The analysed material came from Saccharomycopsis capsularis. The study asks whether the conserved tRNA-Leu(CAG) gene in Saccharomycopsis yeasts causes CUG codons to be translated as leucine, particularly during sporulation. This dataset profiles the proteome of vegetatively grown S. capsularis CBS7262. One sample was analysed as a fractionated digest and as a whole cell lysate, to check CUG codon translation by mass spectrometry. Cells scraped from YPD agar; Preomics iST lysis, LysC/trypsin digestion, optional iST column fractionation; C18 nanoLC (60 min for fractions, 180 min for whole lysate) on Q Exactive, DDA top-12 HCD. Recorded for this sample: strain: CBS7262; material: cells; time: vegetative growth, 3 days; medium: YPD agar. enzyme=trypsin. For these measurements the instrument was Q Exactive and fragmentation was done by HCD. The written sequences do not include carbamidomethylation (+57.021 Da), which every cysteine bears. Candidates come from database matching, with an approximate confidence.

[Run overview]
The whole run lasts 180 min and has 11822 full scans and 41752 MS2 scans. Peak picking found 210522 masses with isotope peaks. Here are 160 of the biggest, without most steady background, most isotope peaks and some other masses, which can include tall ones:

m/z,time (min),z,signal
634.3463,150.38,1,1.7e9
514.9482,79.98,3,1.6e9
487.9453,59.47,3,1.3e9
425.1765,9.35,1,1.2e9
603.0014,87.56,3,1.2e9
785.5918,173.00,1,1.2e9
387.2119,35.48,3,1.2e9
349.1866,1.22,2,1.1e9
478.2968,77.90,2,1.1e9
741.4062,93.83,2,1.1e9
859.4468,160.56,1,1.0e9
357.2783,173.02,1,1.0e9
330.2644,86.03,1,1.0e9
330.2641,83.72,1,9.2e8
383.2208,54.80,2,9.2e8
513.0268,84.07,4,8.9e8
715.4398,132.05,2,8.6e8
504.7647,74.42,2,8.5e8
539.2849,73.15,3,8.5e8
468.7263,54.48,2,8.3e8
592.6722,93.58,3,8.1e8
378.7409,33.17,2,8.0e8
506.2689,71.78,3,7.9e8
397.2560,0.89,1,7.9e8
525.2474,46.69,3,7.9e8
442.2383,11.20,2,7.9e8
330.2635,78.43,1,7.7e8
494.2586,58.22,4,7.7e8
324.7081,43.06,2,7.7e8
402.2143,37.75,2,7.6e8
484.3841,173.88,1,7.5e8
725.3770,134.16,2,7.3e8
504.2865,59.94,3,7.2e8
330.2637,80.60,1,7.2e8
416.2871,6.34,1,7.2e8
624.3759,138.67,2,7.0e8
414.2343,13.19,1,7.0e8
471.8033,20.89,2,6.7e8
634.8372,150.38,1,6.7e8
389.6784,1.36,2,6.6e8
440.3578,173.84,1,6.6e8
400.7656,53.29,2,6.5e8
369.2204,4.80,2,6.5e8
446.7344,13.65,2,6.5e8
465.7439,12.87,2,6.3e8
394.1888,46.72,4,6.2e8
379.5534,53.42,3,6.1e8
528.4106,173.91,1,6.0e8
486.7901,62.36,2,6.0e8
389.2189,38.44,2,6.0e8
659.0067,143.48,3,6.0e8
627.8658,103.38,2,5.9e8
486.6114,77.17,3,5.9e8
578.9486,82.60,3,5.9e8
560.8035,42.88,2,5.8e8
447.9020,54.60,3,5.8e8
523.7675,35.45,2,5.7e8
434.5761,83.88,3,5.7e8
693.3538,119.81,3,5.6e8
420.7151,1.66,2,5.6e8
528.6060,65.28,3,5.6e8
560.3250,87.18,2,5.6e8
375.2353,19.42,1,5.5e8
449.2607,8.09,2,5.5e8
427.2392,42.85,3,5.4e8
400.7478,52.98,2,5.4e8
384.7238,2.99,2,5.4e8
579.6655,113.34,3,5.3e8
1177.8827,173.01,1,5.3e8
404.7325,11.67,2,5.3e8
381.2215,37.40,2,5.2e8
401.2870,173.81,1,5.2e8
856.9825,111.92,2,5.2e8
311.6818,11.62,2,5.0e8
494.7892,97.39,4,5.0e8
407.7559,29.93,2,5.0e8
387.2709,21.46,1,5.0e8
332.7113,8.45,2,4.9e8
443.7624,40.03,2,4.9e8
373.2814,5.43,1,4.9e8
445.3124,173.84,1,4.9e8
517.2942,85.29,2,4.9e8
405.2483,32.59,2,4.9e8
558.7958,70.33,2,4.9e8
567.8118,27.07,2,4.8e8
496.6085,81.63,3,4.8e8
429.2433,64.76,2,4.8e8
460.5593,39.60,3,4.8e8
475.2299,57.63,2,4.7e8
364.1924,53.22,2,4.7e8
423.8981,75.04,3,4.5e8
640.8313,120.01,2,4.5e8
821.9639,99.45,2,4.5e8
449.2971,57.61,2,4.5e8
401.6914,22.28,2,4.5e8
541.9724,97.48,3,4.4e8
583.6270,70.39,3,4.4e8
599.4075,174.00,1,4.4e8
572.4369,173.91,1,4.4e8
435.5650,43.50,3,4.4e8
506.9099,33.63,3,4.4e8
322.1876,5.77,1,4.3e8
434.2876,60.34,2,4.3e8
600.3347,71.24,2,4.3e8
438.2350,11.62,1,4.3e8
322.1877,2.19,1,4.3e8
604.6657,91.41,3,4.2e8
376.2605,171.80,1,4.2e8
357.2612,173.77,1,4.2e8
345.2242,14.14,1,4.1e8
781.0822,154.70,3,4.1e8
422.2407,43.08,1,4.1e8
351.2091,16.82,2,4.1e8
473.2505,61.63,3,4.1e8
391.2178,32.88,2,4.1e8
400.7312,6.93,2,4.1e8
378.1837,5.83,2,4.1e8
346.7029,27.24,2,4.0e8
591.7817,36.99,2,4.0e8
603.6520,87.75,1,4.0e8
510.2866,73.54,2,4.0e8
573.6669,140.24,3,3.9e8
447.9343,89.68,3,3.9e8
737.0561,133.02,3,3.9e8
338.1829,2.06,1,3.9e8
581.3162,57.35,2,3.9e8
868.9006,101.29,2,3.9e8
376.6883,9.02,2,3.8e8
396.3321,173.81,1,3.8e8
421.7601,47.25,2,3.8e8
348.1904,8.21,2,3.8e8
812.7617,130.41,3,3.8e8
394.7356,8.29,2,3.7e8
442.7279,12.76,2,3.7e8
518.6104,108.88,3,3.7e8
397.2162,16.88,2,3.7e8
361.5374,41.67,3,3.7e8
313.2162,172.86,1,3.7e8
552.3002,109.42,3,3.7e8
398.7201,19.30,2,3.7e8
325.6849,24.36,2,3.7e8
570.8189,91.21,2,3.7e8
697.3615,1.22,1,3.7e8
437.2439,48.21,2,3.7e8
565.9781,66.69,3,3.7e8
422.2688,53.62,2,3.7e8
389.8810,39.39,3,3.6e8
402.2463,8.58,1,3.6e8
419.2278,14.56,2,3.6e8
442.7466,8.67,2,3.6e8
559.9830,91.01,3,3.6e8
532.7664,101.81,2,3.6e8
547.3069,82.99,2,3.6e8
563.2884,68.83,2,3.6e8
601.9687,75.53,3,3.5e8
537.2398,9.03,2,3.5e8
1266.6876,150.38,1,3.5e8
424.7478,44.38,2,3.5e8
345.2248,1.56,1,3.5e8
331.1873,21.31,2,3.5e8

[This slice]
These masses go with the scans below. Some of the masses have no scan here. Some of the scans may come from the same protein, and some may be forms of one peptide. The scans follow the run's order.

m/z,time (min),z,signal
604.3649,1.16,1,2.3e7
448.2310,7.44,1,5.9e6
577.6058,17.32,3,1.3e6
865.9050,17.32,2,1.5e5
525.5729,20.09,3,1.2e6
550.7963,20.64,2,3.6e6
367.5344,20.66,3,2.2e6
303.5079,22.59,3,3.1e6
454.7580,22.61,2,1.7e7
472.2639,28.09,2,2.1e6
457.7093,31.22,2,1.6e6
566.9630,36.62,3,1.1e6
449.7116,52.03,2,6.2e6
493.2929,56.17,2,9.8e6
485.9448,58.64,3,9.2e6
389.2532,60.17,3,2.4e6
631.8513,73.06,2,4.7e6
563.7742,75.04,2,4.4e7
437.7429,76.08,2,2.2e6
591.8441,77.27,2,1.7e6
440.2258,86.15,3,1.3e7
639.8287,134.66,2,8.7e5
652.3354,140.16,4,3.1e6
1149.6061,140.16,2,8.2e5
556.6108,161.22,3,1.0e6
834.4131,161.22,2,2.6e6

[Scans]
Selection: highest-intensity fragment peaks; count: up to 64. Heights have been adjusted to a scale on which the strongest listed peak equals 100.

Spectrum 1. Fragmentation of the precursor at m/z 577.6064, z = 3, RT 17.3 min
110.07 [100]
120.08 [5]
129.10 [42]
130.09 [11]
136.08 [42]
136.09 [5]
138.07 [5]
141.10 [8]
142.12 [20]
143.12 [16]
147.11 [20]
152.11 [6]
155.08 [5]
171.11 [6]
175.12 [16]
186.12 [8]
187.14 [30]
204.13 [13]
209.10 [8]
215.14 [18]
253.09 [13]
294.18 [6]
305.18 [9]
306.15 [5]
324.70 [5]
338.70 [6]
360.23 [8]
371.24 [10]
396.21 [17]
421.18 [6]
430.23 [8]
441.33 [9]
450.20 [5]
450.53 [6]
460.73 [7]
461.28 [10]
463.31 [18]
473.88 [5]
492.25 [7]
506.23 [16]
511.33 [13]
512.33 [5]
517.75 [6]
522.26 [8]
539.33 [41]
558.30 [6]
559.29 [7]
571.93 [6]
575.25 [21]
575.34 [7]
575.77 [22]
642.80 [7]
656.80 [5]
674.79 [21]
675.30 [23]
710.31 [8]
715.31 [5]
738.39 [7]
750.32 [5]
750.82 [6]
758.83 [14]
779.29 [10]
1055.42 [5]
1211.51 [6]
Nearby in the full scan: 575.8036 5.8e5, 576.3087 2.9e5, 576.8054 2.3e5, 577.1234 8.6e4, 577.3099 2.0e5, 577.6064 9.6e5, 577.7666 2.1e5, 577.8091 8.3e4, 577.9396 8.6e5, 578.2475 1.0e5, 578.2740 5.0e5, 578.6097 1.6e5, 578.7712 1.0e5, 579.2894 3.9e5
Assigned peaks: 175.12 = y1 +R | 360.23 = y3 +GK | 461.28 = y4 +T | 575.34 = y5 +N | 738.39 = y6 +Y | 1211.51 = y10 | 674.79 = y11++ +H | 710.31 = y12++ +A | 473.88 = y12+++ | 758.83 = y13++ +P | 506.23 = y13+++ | 215.14 = b2 +IT | 558.30 = y5-NH3 | 750.32 = y13-NH3++ | 294.18 = b3-H2O | 187.14 = a2 | 571.93 = p-NH3+++ | 306.15 = internal-PAH | 421.18 = internal-PAHD | 110.07 = immonium H | 136.08 = immonium Y | 675.30 = y11++ 13C | 750.82 = y13-NH3++ 13C
ID: ITPAHDENDYNTGKR
Assignment confidence: very strong, 99%

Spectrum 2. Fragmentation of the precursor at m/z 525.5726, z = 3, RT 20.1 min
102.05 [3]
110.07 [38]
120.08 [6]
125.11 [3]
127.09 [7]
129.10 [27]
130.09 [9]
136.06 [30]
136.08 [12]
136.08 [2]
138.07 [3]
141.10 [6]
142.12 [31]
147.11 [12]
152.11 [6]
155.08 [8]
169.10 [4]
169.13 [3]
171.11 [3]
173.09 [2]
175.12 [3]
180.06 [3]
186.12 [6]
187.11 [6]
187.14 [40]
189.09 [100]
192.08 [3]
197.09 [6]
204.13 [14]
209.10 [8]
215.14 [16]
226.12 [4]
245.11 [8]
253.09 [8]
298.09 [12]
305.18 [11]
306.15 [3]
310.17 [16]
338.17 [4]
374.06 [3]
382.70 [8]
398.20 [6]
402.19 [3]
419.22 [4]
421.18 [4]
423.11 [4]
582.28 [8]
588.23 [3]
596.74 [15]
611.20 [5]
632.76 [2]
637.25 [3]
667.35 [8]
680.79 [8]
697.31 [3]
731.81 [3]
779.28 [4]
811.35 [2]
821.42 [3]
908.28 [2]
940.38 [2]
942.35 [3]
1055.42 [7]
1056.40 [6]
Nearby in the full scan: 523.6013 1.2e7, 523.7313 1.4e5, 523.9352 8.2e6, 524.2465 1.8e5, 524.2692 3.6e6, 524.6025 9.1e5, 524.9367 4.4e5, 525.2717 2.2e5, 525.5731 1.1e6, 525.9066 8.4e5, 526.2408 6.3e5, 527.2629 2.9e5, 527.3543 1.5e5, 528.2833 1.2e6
Against scan 1, the neutral mass is about 156.10 Da lighter. The peaks in common include scan 1's b2. Moved by the same mass, divided by the ion's charge: that scan's y3 to 204.13 (y2 here), y4 to 305.18 (y3 here), y6 to 582.28 (y5 here), y10 to 1055.42 (y9 here), y11++ to 596.74 (y10++ here).
Assigned peaks: 147.11 = y1 +K | 204.13 = y2 +G | 305.18 = y3 +T | 419.22 = y4 +N | 582.28 = y5 +Y | 697.31 = y6 +D | 811.35 = y7 +N | 940.38 = y8 +E | 1055.42 = y9 +D | 596.74 = y10++ +H | 680.79 = y12++ +PA | 215.14 = b2 +IT | 129.10 = y1-H2O | 130.09 = y1-NH3 | 186.12 = y2-H2O | 187.11 = y2-NH3 | 402.19 = y4-NH3 | 588.23 = y10-NH3++ | 187.14 = a2 | 306.15 = internal-PAH | 421.18 = internal-PAHD | 102.05 = immonium E | 110.07 = immonium H | 136.08 = immonium Y
ID: ITPAHDENDYNTGK
Assignment confidence: very strong, 99%

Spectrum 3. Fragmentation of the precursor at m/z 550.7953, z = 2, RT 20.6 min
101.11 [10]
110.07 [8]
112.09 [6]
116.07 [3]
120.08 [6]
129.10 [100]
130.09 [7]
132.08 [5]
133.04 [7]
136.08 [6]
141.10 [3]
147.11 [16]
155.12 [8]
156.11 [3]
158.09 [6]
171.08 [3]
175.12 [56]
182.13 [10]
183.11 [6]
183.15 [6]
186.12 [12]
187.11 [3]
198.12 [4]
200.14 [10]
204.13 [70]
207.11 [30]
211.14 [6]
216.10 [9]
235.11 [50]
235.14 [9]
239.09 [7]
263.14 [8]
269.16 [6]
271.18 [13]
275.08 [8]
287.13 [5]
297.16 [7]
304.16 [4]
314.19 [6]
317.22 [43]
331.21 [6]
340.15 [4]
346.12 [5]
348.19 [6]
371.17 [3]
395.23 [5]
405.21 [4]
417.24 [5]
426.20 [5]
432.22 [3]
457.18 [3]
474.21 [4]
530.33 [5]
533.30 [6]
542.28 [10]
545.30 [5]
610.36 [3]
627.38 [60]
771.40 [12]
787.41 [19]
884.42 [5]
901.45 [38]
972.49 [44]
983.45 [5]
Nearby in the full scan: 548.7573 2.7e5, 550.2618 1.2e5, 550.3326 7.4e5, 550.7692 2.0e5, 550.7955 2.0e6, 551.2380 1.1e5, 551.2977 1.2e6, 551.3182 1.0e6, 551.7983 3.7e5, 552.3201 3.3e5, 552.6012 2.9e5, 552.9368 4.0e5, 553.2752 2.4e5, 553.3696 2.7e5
Assigned peaks: 175.12 = y1 +R | 304.16 = y2 +E | 417.24 = y3 +I | 530.33 = y4 +I | 627.38 = y5 +P | 787.41 = y6 +C | 901.45 = y7 +N | 972.49 = y8 +A | 200.14 = b2 +KA | 474.21 = b4 +NC | 158.09 = y1-NH3 | 287.13 = y2-NH3 | 610.36 = y5-NH3 | 884.42 = y7-NH3 | 182.13 = b2-H2O | 183.11 = b2-NH3 | 297.16 = b3-NH3 | 457.18 = b4-NH3 | 101.11 = a1 | 542.28 = p-NH3++ | 346.12 = internal-ANC | 371.17 = internal-CPI | 112.09 = immonium R-NH3 | 133.04 = immonium C(cam)
ID: KANCPIIER
Assignment confidence: very strong, 99%

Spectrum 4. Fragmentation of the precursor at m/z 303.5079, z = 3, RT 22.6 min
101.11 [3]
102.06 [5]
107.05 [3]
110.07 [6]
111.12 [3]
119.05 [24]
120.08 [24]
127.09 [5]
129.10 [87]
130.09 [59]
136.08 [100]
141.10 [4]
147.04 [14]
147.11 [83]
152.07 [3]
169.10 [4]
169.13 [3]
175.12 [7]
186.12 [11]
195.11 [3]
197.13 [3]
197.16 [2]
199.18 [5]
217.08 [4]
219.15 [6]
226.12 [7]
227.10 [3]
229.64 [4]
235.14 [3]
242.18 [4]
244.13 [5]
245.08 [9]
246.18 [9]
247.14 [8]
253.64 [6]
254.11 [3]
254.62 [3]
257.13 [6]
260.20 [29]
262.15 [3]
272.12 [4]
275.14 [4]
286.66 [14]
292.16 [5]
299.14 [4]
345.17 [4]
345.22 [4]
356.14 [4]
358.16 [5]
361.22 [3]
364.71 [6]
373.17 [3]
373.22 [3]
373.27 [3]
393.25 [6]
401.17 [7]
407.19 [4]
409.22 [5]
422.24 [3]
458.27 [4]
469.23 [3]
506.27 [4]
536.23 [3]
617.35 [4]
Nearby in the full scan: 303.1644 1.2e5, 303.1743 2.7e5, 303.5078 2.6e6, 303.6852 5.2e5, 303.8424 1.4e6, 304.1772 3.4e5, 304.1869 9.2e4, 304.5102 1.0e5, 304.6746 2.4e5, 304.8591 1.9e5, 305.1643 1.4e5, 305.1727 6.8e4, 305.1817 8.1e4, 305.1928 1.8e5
Assigned peaks: 147.11 = y1 +K | 260.20 = y2 +I | 617.35 = y5 +DEI | 373.22 = y6++ +K | 292.16 = b2 +YK | 407.19 = b3 +D | 536.23 = b4 +E | 129.10 = y1-H2O | 130.09 = y1-NH3 | 242.18 = y2-H2O | 364.71 = y6-NH3++ | 275.14 = b2-NH3 | 217.08 = internal-DE-CO | 244.13 = internal-KD | 245.08 = internal-DE | 358.16 = internal-DEI | 373.17 = internal-KDE | 101.11 = immonium K | 102.06 = immonium E | 136.08 = immonium Y
ID: YKDEIIK
Assignment confidence: very strong, 99%

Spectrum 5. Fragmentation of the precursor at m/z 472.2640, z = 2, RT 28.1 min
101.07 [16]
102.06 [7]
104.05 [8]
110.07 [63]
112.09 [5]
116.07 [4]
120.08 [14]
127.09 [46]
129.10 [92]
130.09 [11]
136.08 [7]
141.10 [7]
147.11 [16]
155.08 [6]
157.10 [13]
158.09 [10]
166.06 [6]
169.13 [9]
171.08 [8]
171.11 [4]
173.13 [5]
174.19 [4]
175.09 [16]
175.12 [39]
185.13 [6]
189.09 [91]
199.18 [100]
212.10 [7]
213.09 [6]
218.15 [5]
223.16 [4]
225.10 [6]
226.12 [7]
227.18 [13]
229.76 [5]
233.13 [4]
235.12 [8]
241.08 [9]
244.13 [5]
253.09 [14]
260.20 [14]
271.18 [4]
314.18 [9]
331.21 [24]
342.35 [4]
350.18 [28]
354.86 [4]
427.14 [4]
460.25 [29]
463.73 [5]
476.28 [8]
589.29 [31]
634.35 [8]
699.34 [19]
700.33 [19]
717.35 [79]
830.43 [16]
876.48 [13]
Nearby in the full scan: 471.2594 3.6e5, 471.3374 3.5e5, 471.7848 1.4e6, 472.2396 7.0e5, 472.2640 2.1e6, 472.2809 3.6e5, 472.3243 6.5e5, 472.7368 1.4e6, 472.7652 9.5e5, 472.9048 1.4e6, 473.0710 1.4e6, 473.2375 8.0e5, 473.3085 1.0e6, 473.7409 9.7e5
Assigned peaks: 175.12 = y1 +R | 331.21 = y3 +GV | 460.25 = y4 +E | 589.29 = y5 +E | 717.35 = y6 +Q | 830.43 = y7 +I | 227.18 = b2 +LI | 158.09 = y1-NH3 | 314.18 = y3-NH3 | 699.34 = y6-H2O | 700.33 = y6-NH3 | 350.18 = y6-H2O++ | 199.18 = a2 | 129.10 = internal-GV-CO | 157.10 = internal-GV | 101.07 = immonium Q | 102.06 = immonium E | 112.09 = immonium R-NH3
ID: LIQEEGVR
Assignment confidence: very strong, 99%

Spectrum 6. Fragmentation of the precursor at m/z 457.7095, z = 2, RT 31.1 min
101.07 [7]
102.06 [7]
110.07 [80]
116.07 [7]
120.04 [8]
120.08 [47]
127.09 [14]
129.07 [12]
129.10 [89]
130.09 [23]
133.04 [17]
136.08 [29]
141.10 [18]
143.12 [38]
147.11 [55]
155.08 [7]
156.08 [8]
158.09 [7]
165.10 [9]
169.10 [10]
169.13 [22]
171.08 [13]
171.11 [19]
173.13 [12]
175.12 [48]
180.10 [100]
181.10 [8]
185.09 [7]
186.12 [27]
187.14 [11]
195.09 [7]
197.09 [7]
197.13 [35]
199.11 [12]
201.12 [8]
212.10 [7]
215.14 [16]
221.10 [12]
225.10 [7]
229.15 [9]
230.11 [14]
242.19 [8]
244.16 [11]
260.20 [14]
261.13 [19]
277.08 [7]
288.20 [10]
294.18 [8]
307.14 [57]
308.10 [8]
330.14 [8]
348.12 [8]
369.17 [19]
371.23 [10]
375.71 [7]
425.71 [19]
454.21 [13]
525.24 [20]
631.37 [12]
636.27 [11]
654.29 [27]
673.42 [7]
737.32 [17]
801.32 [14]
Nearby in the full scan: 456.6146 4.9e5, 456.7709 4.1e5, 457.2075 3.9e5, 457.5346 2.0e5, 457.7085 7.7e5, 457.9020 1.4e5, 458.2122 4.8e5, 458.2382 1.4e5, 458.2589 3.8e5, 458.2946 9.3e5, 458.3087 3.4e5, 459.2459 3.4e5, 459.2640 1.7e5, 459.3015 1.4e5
Assigned peaks: 147.11 = y1 +K | 307.14 = y2 +C | 454.21 = y3 +F | 525.24 = y4 +A | 654.29 = y5 +E | 801.32 = y6 +M[+15.9949] | 261.13 = b2 +LM[+15.9949] | 129.10 = y1-H2O | 130.09 = y1-NH3 | 636.27 = y5-H2O | 737.32 = y6-CH4SO | 197.13 = b2-CH4SO | 425.71 = p-CH4SO++ | 348.12 = internal-M[+15.9949]EA | 102.06 = immonium E | 120.08 = immonium F | 133.04 = immonium C(cam)
ID: LM[+15.9949]EAFCK
Assignment confidence: very strong, 99%

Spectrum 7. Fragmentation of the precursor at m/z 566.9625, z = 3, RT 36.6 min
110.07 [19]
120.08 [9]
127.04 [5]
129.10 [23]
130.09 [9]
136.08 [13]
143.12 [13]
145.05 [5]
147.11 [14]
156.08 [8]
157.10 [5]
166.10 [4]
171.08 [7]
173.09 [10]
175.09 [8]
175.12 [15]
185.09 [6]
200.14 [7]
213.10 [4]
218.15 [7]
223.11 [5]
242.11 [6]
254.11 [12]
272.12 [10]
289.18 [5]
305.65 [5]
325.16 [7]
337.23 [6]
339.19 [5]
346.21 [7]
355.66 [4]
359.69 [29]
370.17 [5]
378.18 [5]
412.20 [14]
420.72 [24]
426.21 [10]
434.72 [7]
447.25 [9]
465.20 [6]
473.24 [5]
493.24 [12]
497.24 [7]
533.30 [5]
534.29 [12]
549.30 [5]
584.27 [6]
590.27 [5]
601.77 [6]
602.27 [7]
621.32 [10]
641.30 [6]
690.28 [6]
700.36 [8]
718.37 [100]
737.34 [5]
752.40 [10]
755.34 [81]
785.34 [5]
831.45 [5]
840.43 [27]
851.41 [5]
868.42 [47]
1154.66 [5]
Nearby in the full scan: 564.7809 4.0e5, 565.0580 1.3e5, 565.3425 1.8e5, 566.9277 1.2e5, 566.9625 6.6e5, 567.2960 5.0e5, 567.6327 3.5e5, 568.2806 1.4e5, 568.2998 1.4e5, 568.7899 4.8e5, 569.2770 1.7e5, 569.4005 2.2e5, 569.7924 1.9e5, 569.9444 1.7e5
Assigned peaks: 147.11 = y1 +K | 218.15 = y2 +A | 289.18 = y3 +A | 346.21 = y4 +G | 447.25 = y5 +T | 534.29 = y6 +S | 621.32 = y7 +S | 718.37 = y8 +P | 359.69 = y8++ | 831.45 = y9 +I | 641.30 = b7 | 755.34 = b8 +N | 378.18 = b8++ | 868.42 = b9 +I | 434.72 = b9++ | 129.10 = y1-H2O | 130.09 = y1-NH3 | 200.14 = y2-H2O | 700.36 = y8-H2O | 737.34 = b8-H2O | 851.41 = b9-NH3 | 426.21 = b9-NH3++ | 840.43 = a9 | 157.10 = internal-PS-CO | 185.09 = internal-PS | 254.11 = internal-PSS-H2O | 272.12 = internal-PSS
ID: [+26.0157]-GGRAASDNIIPSSTGAAK
Assignment confidence: weak, 60%

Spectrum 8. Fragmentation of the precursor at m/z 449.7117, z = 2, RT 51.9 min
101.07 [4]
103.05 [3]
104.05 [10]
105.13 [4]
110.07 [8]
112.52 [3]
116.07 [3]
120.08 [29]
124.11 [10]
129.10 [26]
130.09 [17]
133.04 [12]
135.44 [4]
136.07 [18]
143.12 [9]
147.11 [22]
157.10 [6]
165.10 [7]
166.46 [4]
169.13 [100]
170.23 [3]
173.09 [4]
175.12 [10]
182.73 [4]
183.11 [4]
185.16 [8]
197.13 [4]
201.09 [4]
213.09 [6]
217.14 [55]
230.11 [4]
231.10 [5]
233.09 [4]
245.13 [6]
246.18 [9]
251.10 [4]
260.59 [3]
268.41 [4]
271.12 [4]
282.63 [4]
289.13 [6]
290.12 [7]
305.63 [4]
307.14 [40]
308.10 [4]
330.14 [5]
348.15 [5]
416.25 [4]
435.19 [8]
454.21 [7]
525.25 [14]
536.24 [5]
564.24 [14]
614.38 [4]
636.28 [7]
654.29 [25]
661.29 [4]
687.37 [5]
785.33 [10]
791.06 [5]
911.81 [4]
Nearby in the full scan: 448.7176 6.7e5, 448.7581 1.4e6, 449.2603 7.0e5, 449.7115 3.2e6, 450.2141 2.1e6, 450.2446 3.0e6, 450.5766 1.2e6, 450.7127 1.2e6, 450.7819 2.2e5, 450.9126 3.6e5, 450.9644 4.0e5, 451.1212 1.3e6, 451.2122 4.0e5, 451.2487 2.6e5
Relative to scan 6, this peptide measures about 16.00 Da lighter. Recurring here: that scan's y1, y2, y3, y4 and y5. Shifted by that mass: that scan's b2 to 245.13, y6 to 785.33.
Assigned peaks: 147.11 = y1 +K | 307.14 = y2 +C | 454.21 = y3 +F | 525.25 = y4 +A | 654.29 = y5 +E | 785.33 = y6 +M | 245.13 = b2 +LM | 129.10 = y1-H2O | 130.09 = y1-NH3 | 289.13 = y2-H2O | 290.12 = y2-NH3 | 636.28 = y5-H2O | 217.14 = a2 | 330.14 = internal-EAF-H2O | 348.15 = internal-EAF | 104.05 = immonium M | 120.08 = immonium F | 133.04 = immonium C(cam)
ID: LMEAFCK
Assignment confidence: very strong, 99%

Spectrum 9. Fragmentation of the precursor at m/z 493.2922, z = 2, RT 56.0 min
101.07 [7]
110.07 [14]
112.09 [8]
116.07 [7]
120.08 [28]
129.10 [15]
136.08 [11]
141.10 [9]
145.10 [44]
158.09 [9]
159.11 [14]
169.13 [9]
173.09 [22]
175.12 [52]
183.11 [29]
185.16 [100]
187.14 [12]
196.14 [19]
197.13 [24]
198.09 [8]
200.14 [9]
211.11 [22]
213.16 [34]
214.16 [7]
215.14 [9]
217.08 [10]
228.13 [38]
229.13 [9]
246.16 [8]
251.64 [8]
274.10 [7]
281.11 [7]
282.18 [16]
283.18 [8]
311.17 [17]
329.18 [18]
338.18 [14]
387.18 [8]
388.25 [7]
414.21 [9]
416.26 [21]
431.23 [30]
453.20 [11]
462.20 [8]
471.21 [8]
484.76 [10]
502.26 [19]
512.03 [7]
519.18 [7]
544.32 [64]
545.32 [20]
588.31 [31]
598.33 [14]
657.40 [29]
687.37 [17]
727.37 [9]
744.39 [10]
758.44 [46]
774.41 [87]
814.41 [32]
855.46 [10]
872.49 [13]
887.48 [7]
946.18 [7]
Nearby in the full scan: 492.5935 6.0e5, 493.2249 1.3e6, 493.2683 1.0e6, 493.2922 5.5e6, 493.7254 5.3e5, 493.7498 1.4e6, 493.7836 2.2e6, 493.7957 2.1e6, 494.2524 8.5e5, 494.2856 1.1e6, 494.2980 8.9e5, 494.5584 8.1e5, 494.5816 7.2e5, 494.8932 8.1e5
Assigned peaks: 175.12 = y1 +R | 246.16 = y2 +A | 431.23 = y4 +NA | 544.32 = y5 +L | 657.40 = y6 +L | 758.44 = y7 +T | 872.49 = y8 +N | 228.13 = b2 +LN | 329.18 = b3 +T | 158.09 = y1-NH3 | 229.13 = y2-NH3 | 414.21 = y4-NH3 | 855.46 = y8-NH3 | 211.11 = b2-NH3 | 311.17 = b3-H2O | 200.14 = a2 | 112.09 = immonium R-NH3
ID: LNTLLNAAR
Assignment confidence: very strong, 99%

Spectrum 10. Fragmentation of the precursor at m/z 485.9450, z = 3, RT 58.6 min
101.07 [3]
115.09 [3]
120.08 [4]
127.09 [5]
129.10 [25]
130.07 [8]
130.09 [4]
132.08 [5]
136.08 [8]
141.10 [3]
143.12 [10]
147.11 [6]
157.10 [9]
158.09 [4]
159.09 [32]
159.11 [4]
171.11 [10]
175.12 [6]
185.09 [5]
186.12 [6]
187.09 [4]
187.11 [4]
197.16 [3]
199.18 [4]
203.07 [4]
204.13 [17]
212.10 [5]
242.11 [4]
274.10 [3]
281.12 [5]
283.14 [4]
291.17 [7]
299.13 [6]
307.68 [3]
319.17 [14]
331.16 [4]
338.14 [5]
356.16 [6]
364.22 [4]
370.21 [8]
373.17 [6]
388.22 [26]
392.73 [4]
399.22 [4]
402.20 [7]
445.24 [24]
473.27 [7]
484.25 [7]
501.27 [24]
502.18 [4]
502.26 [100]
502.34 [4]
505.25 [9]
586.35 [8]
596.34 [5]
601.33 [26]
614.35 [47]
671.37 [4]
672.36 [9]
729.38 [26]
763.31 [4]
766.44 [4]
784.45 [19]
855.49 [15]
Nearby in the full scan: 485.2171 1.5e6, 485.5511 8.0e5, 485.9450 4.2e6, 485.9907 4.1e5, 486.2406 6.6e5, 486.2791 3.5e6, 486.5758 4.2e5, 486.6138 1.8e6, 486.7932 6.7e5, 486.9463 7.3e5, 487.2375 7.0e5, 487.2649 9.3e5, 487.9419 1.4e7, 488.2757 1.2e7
Assigned peaks: 147.11 = y1 +K | 204.13 = y2 +G | 388.22 = y4 +P[+15.9949]A | 445.24 = y5 +G | 502.26 = y6 +G | 601.33 = y7 +V | 672.36 = y8 +A | 729.38 = y9 +G | 331.16 = b3 +KSD | 402.20 = b4 +A | 501.27 = b5 +V | 614.35 = b6 +L | 307.68 = b6++ | 364.22 = b7++ +L | 784.45 = b8 +G | 392.73 = b8++ | 855.49 = b9 +A | 129.10 = y1-H2O | 130.09 = y1-NH3 | 186.12 = y2-H2O | 187.11 = y2-NH3 | 370.21 = y4-H2O | 596.34 = b6-H2O | 766.44 = b8-H2O | 473.27 = a5 | 586.35 = a6 | 143.12 = internal-AV-CO | 157.10 = internal-VG | 171.11 = internal-AV | 185.09 = internal-P[+15.9949]A | 203.07 = internal-SD | 242.11 = internal-GP[+15.9949]A | 274.10 = internal-SDA | 299.13 = internal-GGP[+15.9949]A | 373.17 = internal-SDAV | 399.22 = internal-DAVL
ID: KSDAVLLGAVGGP[+15.9949]AGK
Assignment confidence: weak, 60%

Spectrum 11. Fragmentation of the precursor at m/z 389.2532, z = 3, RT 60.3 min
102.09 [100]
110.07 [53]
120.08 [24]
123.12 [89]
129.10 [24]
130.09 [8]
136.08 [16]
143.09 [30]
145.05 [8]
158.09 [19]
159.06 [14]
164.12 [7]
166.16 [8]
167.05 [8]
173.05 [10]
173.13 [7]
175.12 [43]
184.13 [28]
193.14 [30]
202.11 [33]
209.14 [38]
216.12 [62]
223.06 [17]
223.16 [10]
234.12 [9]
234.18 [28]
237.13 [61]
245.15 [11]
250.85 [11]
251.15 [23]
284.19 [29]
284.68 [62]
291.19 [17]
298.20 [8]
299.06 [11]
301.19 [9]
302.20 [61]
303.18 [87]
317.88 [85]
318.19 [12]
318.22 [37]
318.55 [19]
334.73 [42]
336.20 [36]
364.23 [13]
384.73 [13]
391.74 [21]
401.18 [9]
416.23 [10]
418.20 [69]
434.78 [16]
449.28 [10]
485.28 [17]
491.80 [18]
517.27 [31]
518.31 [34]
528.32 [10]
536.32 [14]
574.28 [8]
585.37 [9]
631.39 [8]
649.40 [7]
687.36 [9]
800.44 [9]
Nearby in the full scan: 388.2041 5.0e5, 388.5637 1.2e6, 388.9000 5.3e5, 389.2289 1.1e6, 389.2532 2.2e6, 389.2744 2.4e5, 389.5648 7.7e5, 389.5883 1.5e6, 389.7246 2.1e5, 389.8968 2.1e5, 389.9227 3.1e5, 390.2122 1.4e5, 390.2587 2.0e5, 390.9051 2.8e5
Assigned peaks: none
ID: unidentified

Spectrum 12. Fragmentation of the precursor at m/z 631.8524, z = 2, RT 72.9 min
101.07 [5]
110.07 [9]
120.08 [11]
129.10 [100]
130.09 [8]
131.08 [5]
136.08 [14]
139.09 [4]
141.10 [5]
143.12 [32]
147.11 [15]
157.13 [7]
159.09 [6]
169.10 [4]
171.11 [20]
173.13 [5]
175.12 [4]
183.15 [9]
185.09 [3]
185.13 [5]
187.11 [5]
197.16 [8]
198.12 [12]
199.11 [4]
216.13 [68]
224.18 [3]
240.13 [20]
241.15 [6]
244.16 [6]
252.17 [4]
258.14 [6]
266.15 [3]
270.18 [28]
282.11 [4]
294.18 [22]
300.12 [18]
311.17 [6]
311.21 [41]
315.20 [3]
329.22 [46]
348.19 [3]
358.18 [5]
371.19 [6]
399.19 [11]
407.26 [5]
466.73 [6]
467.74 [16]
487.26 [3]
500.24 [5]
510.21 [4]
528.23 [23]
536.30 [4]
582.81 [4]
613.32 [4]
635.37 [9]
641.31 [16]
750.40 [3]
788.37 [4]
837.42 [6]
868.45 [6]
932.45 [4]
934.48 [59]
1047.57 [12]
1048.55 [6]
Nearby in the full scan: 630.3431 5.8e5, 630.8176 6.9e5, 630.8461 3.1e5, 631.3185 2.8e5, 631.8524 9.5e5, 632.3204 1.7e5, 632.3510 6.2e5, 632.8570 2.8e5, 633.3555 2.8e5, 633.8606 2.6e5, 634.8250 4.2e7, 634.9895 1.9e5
Assigned peaks: 147.11 = y1 +K | 294.18 = y2 +F | 407.26 = y3 +I | 536.30 = y4 +E | 635.37 = y5 +V | 750.40 = y6 +D | 934.48 = y8 +PS | 467.74 = y8++ | 1047.57 = y9 +L | 216.13 = b2 +SK | 329.22 = b3 +L | 129.10 = y1-H2O | 130.09 = y1-NH3 | 198.12 = b2-H2O | 199.11 = b2-NH3 | 311.21 = b3-H2O | 185.09 = internal-PS | 282.11 = internal-PSD-H2O | 300.12 = internal-PSD | 399.19 = internal-PSDV | 528.23 = internal-PSDVE | 641.31 = internal-PSDVEI | 120.08 = immonium F
ID: SKLPSDVEIFK
Assignment confidence: very strong, 99%

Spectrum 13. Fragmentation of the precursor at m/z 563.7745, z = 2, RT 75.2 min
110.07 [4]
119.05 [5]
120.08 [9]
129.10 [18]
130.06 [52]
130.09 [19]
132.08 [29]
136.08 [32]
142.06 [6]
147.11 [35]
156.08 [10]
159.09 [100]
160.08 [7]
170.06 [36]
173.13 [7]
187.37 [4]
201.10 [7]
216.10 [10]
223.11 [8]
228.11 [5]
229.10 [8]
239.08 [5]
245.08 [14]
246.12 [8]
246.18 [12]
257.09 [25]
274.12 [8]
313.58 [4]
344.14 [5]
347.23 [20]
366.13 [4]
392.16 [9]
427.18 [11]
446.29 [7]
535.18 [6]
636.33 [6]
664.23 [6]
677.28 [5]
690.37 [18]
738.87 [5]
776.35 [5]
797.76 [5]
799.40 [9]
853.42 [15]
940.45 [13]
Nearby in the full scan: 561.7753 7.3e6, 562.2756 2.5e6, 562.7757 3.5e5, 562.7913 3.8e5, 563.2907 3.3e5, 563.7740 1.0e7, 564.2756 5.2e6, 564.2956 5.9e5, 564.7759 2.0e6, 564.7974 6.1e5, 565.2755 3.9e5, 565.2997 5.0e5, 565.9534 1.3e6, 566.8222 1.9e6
Assigned peaks: none
ID: not identified

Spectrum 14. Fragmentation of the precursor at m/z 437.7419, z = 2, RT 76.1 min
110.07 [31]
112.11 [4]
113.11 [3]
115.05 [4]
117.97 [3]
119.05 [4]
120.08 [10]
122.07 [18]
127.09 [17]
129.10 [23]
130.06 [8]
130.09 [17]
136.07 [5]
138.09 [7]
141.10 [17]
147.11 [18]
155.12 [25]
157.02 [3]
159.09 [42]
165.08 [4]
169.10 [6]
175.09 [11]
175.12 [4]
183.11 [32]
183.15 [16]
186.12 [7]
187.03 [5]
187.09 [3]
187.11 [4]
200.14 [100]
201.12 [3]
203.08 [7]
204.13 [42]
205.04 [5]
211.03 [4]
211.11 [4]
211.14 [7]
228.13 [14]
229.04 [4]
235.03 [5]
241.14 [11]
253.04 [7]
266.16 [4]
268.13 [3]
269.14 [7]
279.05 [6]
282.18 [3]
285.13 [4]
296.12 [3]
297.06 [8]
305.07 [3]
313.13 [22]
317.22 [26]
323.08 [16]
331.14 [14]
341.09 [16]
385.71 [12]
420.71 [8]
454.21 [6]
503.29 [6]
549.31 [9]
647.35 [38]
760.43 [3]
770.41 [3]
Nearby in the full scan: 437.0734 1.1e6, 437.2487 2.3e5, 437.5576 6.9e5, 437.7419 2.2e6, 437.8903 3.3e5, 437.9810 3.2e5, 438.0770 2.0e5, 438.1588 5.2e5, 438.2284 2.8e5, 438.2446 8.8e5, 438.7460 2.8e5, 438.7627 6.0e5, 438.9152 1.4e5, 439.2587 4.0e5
Assigned peaks: 147.11 = y1 +K | 204.13 = y2 +G | 317.22 = y3 +L | 503.29 = y4 +W | 647.35 = y6 +GS | 760.43 = y7 +L | 228.13 = b2 +NL | 129.10 = y1-H2O | 130.09 = y1-NH3 | 186.12 = y2-H2O | 187.11 = y2-NH3 | 211.11 = b2-NH3 | 268.13 = b3-NH3 | 200.14 = a2 | 313.13 = internal-GSW-H2O | 331.14 = internal-GSW | 159.09 = immonium W
ID: NLGSWLGK
Assignment confidence: strong, 95%

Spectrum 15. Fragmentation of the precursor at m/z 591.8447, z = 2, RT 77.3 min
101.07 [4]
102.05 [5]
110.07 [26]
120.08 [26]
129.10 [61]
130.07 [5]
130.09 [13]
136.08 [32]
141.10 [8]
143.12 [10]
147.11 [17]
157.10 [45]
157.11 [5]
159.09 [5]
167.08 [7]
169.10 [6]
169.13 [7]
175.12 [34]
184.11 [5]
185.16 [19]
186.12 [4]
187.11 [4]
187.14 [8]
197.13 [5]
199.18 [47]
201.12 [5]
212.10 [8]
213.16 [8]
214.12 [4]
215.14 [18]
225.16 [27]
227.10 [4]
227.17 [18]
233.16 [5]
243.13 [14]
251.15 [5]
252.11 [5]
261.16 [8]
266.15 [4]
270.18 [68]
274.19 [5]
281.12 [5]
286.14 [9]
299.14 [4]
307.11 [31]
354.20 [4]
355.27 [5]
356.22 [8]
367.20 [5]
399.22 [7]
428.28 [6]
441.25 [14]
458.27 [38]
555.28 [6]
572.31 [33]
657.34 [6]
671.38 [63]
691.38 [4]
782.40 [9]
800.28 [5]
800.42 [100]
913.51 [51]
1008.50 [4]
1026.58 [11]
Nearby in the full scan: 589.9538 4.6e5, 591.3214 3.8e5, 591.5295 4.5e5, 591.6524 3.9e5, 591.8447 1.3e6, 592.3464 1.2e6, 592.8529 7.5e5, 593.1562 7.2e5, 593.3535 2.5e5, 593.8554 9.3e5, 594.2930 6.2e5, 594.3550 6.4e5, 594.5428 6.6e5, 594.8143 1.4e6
Assigned peaks: 175.12 = y1 +R | 274.19 = y2 +V | 458.27 = y4 +PS | 572.31 = y5 +N | 671.38 = y6 +V | 800.42 = y7 +E | 913.51 = y8 +I | 1026.58 = y9 +L | 157.10 = b2 +GV | 270.18 = b3 +L | 157.11 = y1-H2O | 441.25 = y4-NH3 | 555.28 = y5-NH3 | 129.10 = a2 | 169.10 = internal-SV-H2O | 184.11 = internal-NP-CO | 185.16 = internal-VL-CO | 186.12 = internal-VN-CO | 187.11 = internal-SV | 199.18 = internal-LI-CO | 212.10 = internal-NP | 213.16 = internal-VL | 214.12 = internal-VN | 215.14 = internal-IE-CO | 227.17 = internal-LI | 243.13 = internal-IE | 281.12 = internal-NPS-H2O | 299.14 = internal-NPS | 356.22 = internal-LIE | 102.05 = immonium E
ID: GVLIEVNPSVR
Assignment confidence: very strong, 99%

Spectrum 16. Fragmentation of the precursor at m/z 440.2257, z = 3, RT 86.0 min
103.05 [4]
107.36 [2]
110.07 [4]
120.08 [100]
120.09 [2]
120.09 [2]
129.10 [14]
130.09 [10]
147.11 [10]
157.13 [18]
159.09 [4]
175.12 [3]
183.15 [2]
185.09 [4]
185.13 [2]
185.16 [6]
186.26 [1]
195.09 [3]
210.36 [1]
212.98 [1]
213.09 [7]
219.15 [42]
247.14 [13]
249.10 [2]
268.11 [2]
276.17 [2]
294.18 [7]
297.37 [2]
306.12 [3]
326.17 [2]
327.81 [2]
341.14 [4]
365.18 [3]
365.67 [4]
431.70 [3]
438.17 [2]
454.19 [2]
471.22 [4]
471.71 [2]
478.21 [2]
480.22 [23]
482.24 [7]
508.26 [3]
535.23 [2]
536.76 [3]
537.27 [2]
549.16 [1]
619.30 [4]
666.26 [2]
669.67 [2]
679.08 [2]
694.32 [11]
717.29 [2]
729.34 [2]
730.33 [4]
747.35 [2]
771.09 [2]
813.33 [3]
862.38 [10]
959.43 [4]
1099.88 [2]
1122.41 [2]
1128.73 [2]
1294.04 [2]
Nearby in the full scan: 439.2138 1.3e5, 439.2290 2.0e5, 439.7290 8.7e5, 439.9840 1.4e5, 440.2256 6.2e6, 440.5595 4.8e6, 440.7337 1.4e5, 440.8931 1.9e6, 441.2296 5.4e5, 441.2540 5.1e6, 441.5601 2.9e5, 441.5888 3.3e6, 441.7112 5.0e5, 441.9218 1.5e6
Assigned peaks: 147.11 = y1 +K | 294.18 = y2 +F | 482.24 = y4 +GM | 619.30 = y5 +H | 747.35 = y6 +Q | 862.38 = y7 +D | 431.70 = y7++ | 959.43 = y8 +P | 480.22 = y8++ | 536.76 = y9++ +L | 247.14 = b2 +FV | 129.10 = y1-H2O | 130.09 = y1-NH3 | 276.17 = y2-H2O | 730.33 = y6-NH3 | 365.67 = y6-NH3++ | 471.22 = y8-H2O++ | 471.71 = y8-NH3++ | 219.15 = a2 | 185.09 = internal-PD-CO | 195.09 = internal-HG | 213.09 = internal-PD | 326.17 = internal-LPD | 341.14 = internal-PDQ | 438.17 = internal-DQHG | 478.21 = internal-PDQH | 535.23 = internal-PDQHG | 666.26 = internal-PDQHGM | 110.07 = immonium H | 120.08 = immonium F
ID: FVLPDQHGMFK
Assignment confidence: very strong, 99%

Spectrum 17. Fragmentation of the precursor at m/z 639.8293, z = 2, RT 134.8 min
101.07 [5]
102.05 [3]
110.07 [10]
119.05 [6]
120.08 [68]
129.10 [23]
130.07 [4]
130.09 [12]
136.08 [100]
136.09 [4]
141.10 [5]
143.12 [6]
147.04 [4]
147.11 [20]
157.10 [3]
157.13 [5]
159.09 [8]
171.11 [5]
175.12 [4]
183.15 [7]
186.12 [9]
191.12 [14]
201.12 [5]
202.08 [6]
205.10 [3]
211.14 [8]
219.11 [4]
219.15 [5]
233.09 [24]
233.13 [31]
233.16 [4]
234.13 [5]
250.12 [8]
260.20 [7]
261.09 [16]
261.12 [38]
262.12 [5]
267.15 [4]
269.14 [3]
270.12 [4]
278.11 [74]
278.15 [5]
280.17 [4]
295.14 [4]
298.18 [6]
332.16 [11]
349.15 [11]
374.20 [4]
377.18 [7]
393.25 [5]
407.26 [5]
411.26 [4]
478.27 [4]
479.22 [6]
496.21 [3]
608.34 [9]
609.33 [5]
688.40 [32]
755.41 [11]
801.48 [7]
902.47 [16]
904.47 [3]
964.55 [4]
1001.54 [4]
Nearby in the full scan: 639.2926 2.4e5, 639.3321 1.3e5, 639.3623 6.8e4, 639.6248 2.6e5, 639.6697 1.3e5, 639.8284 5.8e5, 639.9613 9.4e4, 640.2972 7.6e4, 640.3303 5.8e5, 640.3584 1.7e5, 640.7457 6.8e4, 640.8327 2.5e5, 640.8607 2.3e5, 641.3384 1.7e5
Assigned peaks: 147.11 = y1 +K | 260.20 = y2 +L | 407.26 = y3 +F | 608.34 = y5 +SN | 755.41 = y6 +F | 902.47 = y7 +F | 1001.54 = y8 +V | 278.11 = b2 +YN | 377.18 = b3 +V | 129.10 = y1-H2O | 130.09 = y1-NH3 | 261.09 = b2-NH3 | 250.12 = a2 | 202.08 = internal-SN | 267.15 = internal-FF-CO | 295.14 = internal-FF | 349.15 = internal-FSN | 120.08 = immonium F | 136.08 = immonium Y
ID: YNVFFSNFLK
Assignment confidence: very strong, 99%

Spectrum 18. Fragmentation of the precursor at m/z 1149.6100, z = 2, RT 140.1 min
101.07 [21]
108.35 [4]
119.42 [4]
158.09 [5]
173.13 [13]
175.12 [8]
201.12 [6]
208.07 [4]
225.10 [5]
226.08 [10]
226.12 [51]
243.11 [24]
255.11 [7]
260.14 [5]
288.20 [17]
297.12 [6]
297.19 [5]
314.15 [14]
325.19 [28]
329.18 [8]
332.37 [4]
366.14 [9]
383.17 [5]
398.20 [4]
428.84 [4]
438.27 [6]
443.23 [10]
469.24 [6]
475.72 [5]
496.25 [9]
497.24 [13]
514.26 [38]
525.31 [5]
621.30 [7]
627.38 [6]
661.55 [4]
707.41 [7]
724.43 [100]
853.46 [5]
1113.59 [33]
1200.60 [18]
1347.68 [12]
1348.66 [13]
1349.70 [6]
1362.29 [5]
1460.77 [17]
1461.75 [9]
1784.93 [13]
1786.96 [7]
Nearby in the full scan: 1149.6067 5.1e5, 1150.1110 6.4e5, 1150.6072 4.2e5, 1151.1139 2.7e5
Assigned peaks: 175.12 = y1 +R | 288.20 = y2 +L | 627.38 = y5 +PLE | 724.43 = y6 +P | 853.46 = y7 +E | 1113.59 = y9 +PY | 1200.60 = y10 +S | 1347.68 = y11 +F | 1460.77 = y12 +L | 1784.93 = y15 +PQV | 201.12 = b2 +SI | 329.18 = b3 +Q | 443.23 = b4 +N | 514.26 = b5 +A | 158.09 = y1-NH3 | 707.41 = y6-NH3 | 496.25 = b5-H2O | 497.24 = b5-NH3 | 173.13 = a2 | 226.12 = internal-PQ | 243.11 = internal-QN | 314.15 = internal-QNA | 325.19 = internal-PQV | 438.27 = internal-PQVL | 101.07 = immonium Q
ID: SIQNAPQVLFSPYEPPLELR
Assignment confidence: very strong, 99%

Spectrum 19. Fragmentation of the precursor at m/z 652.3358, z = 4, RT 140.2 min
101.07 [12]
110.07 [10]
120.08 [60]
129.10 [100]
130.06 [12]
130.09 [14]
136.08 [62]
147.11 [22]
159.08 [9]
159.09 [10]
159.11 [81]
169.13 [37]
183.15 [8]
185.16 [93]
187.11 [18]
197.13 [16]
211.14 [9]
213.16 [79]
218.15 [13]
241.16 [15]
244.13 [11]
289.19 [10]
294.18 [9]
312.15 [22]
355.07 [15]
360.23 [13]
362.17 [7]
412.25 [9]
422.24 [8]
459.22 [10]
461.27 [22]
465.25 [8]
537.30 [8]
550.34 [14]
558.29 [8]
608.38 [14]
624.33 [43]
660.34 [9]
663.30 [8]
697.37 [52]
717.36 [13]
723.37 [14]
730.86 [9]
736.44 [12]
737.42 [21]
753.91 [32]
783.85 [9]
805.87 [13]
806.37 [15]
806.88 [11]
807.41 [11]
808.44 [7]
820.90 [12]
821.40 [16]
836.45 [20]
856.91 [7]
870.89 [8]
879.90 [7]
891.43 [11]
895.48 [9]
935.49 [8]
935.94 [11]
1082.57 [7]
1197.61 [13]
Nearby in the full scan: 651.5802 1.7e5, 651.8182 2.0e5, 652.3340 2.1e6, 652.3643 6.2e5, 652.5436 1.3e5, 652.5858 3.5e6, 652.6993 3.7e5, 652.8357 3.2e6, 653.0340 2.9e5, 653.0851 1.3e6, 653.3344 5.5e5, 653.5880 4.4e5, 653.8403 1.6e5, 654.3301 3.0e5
Assigned peaks: 147.11 = y1 +K | 218.15 = y2 +A | 289.19 = y3 +A | 360.23 = y4 +A | 558.29 = y11++ | 805.87 = y16++ | 935.94 = y18++ +LF | 807.41 = y23+++ | 187.11 = b2 +SV | 412.25 = b4 +KP | 608.38 = b6 +PV | 736.44 = b7 +Q | 129.10 = y1-H2O | 130.09 = y1-NH3 | 935.49 = y10-NH3 | 870.89 = y17-NH3++ | 159.11 = a2 | 294.18 = internal-PPV | 422.24 = internal-PPVQ | 101.07 = immonium Q | 120.08 = immonium F | 136.08 = immonium Y | 806.37 = y16++ 13C
ID: SVKPPVQLFGLEGTYASALYSAAAK + a potassium ion in place of a proton (+37.956 Da) (site open)
Assignment confidence: weak, 40%

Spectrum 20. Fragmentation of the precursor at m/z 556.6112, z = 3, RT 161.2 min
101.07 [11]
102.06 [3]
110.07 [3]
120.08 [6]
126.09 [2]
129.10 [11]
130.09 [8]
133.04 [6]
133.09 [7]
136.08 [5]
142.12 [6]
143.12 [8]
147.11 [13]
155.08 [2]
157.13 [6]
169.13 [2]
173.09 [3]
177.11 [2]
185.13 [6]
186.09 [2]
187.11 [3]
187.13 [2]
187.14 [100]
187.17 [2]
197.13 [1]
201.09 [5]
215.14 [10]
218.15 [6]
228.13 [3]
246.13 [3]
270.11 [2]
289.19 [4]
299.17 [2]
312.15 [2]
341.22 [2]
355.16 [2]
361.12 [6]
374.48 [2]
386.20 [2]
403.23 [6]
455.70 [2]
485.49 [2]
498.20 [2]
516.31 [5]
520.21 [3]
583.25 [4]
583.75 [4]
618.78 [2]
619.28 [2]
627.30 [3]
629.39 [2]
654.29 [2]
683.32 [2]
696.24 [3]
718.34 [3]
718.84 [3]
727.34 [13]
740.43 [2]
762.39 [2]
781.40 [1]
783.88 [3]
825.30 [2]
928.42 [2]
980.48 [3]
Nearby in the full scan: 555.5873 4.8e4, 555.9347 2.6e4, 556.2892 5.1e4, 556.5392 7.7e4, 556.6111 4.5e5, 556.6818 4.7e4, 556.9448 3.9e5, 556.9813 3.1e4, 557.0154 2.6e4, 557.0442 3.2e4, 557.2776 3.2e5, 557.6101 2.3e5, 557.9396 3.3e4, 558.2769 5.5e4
Assigned peaks: 147.11 = y1 +K | 218.15 = y2 +A | 289.19 = y3 +A | 403.23 = y4 +N | 516.31 = y5 +I | 629.39 = y6 +L | 980.48 = y9 +AE[+21.9819]E | 627.30 = y11++ +CL | 727.34 = y13++ +AE | 783.88 = y14++ +I | 215.14 = b2 +TI | 129.10 = y1-H2O | 130.09 = y1-NH3 | 386.20 = y4-NH3 | 740.43 = y7-H2O | 683.32 = y12-NH3++ | 718.34 = y13-H2O++ | 718.84 = y13-NH3++ | 197.13 = b2-H2O | 187.14 = a2 | 157.13 = internal-IA-CO | 173.09 = internal-AE-CO | 185.13 = internal-IA | 186.09 = internal-NA | 201.09 = internal-AE | 228.13 = internal-IN | 299.17 = internal-INA | 341.22 = internal-LIN | 361.12 = internal-AEC | 102.06 = immonium E | 133.04 = immonium C(cam)
ID: TIAECLAEELINAAK, carrying a sodium ion in place of a proton (+21.982 Da) at an undetermined site
Assignment confidence: strong, 90%

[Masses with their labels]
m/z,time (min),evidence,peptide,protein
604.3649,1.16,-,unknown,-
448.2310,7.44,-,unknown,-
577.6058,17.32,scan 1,ITPAHDENDYNTGKR,"Valine--tRNA ligase, mitochondrial (A0AAV5QGC9)"
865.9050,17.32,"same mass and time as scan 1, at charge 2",ITPAHDENDYNTGKR,"Valine--tRNA ligase, mitochondrial (A0AAV5QGC9)"
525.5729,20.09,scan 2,ITPAHDENDYNTGK,"Valine--tRNA ligase, mitochondrial (A0AAV5QGC9)"
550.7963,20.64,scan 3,KANCPIIER,Ribosomal 40S subunit protein S5 (A0AAV5QI87)
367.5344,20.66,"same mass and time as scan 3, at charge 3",KANCPIIER,Ribosomal 40S subunit protein S5 (A0AAV5QI87)
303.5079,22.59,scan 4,YKDEIIK,dihydrolipoyllysine-residue succinyltransferase (A0AAV5QUA5)
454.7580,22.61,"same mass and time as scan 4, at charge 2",YKDEIIK,dihydrolipoyllysine-residue succinyltransferase (A0AAV5QUA5)
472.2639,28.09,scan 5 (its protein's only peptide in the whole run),LIQEEGVR,Sfc1 protein (A0AAV5QT03) (rests on one peptide)
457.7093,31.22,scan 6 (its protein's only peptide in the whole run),LM[+15.9949]EAFCK,SUMO family protein (A0AAV5QHB8) (rests on one peptide)
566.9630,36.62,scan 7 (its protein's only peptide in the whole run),[+26.0157]-GGRAASDNIIPSSTGAAK (uncertain),"Glyceraldehyde-3-phosphate dehydrogenase (A0AAV5QGU4), if the peptide is right (rests on one peptide)"
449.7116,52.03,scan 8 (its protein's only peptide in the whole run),LMEAFCK,SUMO family protein (A0AAV5QHB8) (rests on one peptide)
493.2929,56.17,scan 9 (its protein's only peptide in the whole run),LNTLLNAAR,Nam8 protein (A0AAV5QWE2) (rests on one peptide)
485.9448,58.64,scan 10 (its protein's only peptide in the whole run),KSDAVLLGAVGGP[+15.9949]AGK (uncertain),"3-isopropylmalate dehydrogenase (A0AAV5QES7), if the peptide is right (rests on one peptide)"
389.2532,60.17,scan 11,unknown,-
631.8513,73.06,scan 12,SKLPSDVEIFK,Translation initiation factor eIF5 (A0AAV5QMI5)
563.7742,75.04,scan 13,unknown,-
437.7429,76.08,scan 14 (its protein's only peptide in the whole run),NLGSWLGK,CCR4-NOT core subunit (A0AAV5QKB1) (rests on one peptide)
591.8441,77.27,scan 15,GVLIEVNPSVR,Ribosomal RNA small subunit methyltransferase NEP1 (A0AAV5QEE1)
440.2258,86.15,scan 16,FVLPDQHGMFK,Dolichyl-diphosphooligosaccharide--protein glycosyltransferase subunit WBP1 (A0AAV5QPI6)
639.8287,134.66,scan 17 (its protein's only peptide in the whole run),YNVFFSNFLK,Vps45 protein (A0AAV5QNC9) (rests on one peptide)
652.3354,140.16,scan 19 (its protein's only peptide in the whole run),"SVKPPVQLFGLEGTYASALYSAAAK plus a potassium ion in place of a proton (+37.956 Da), site not determined (only a guess)","ATP synthase subunit 5, mitochondrial (A0AAV5QLQ5), if the peptide is right (rests on one peptide)"
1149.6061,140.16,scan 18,SIQNAPQVLFSPYEPPLELR,Arp2/3 complex 34 kDa subunit (A0AAV5QI73)
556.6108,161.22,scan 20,"TIAECLAEELINAAK and a sodium ion in place of a proton (+21.982 Da), position not fixed by the fragments",Ribosomal 40S subunit protein S5 (A0AAV5QI87)
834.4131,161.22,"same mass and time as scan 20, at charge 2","TIAECLAEELINAAK and a sodium ion in place of a proton (+21.982 Da), position not fixed by the fragments",Ribosomal 40S subunit protein S5 (A0AAV5QI87)

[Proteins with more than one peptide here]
- Scans 1 and 2: 2 peptides of Valine--tRNA ligase, mitochondrial (DASC09_010410, A0AAV5QGC9, Saccharomycopsis crataegensis). These scans cover residues 425-439 of its 1092 residues.
- Scans 3 and 20: 2 peptides of Ribosomal 40S subunit protein S5 (DASC09_014250, A0AAV5QI87, Saccharomycopsis crataegensis). These scans cover residues 91-99 and 196-210 of its 232 residues.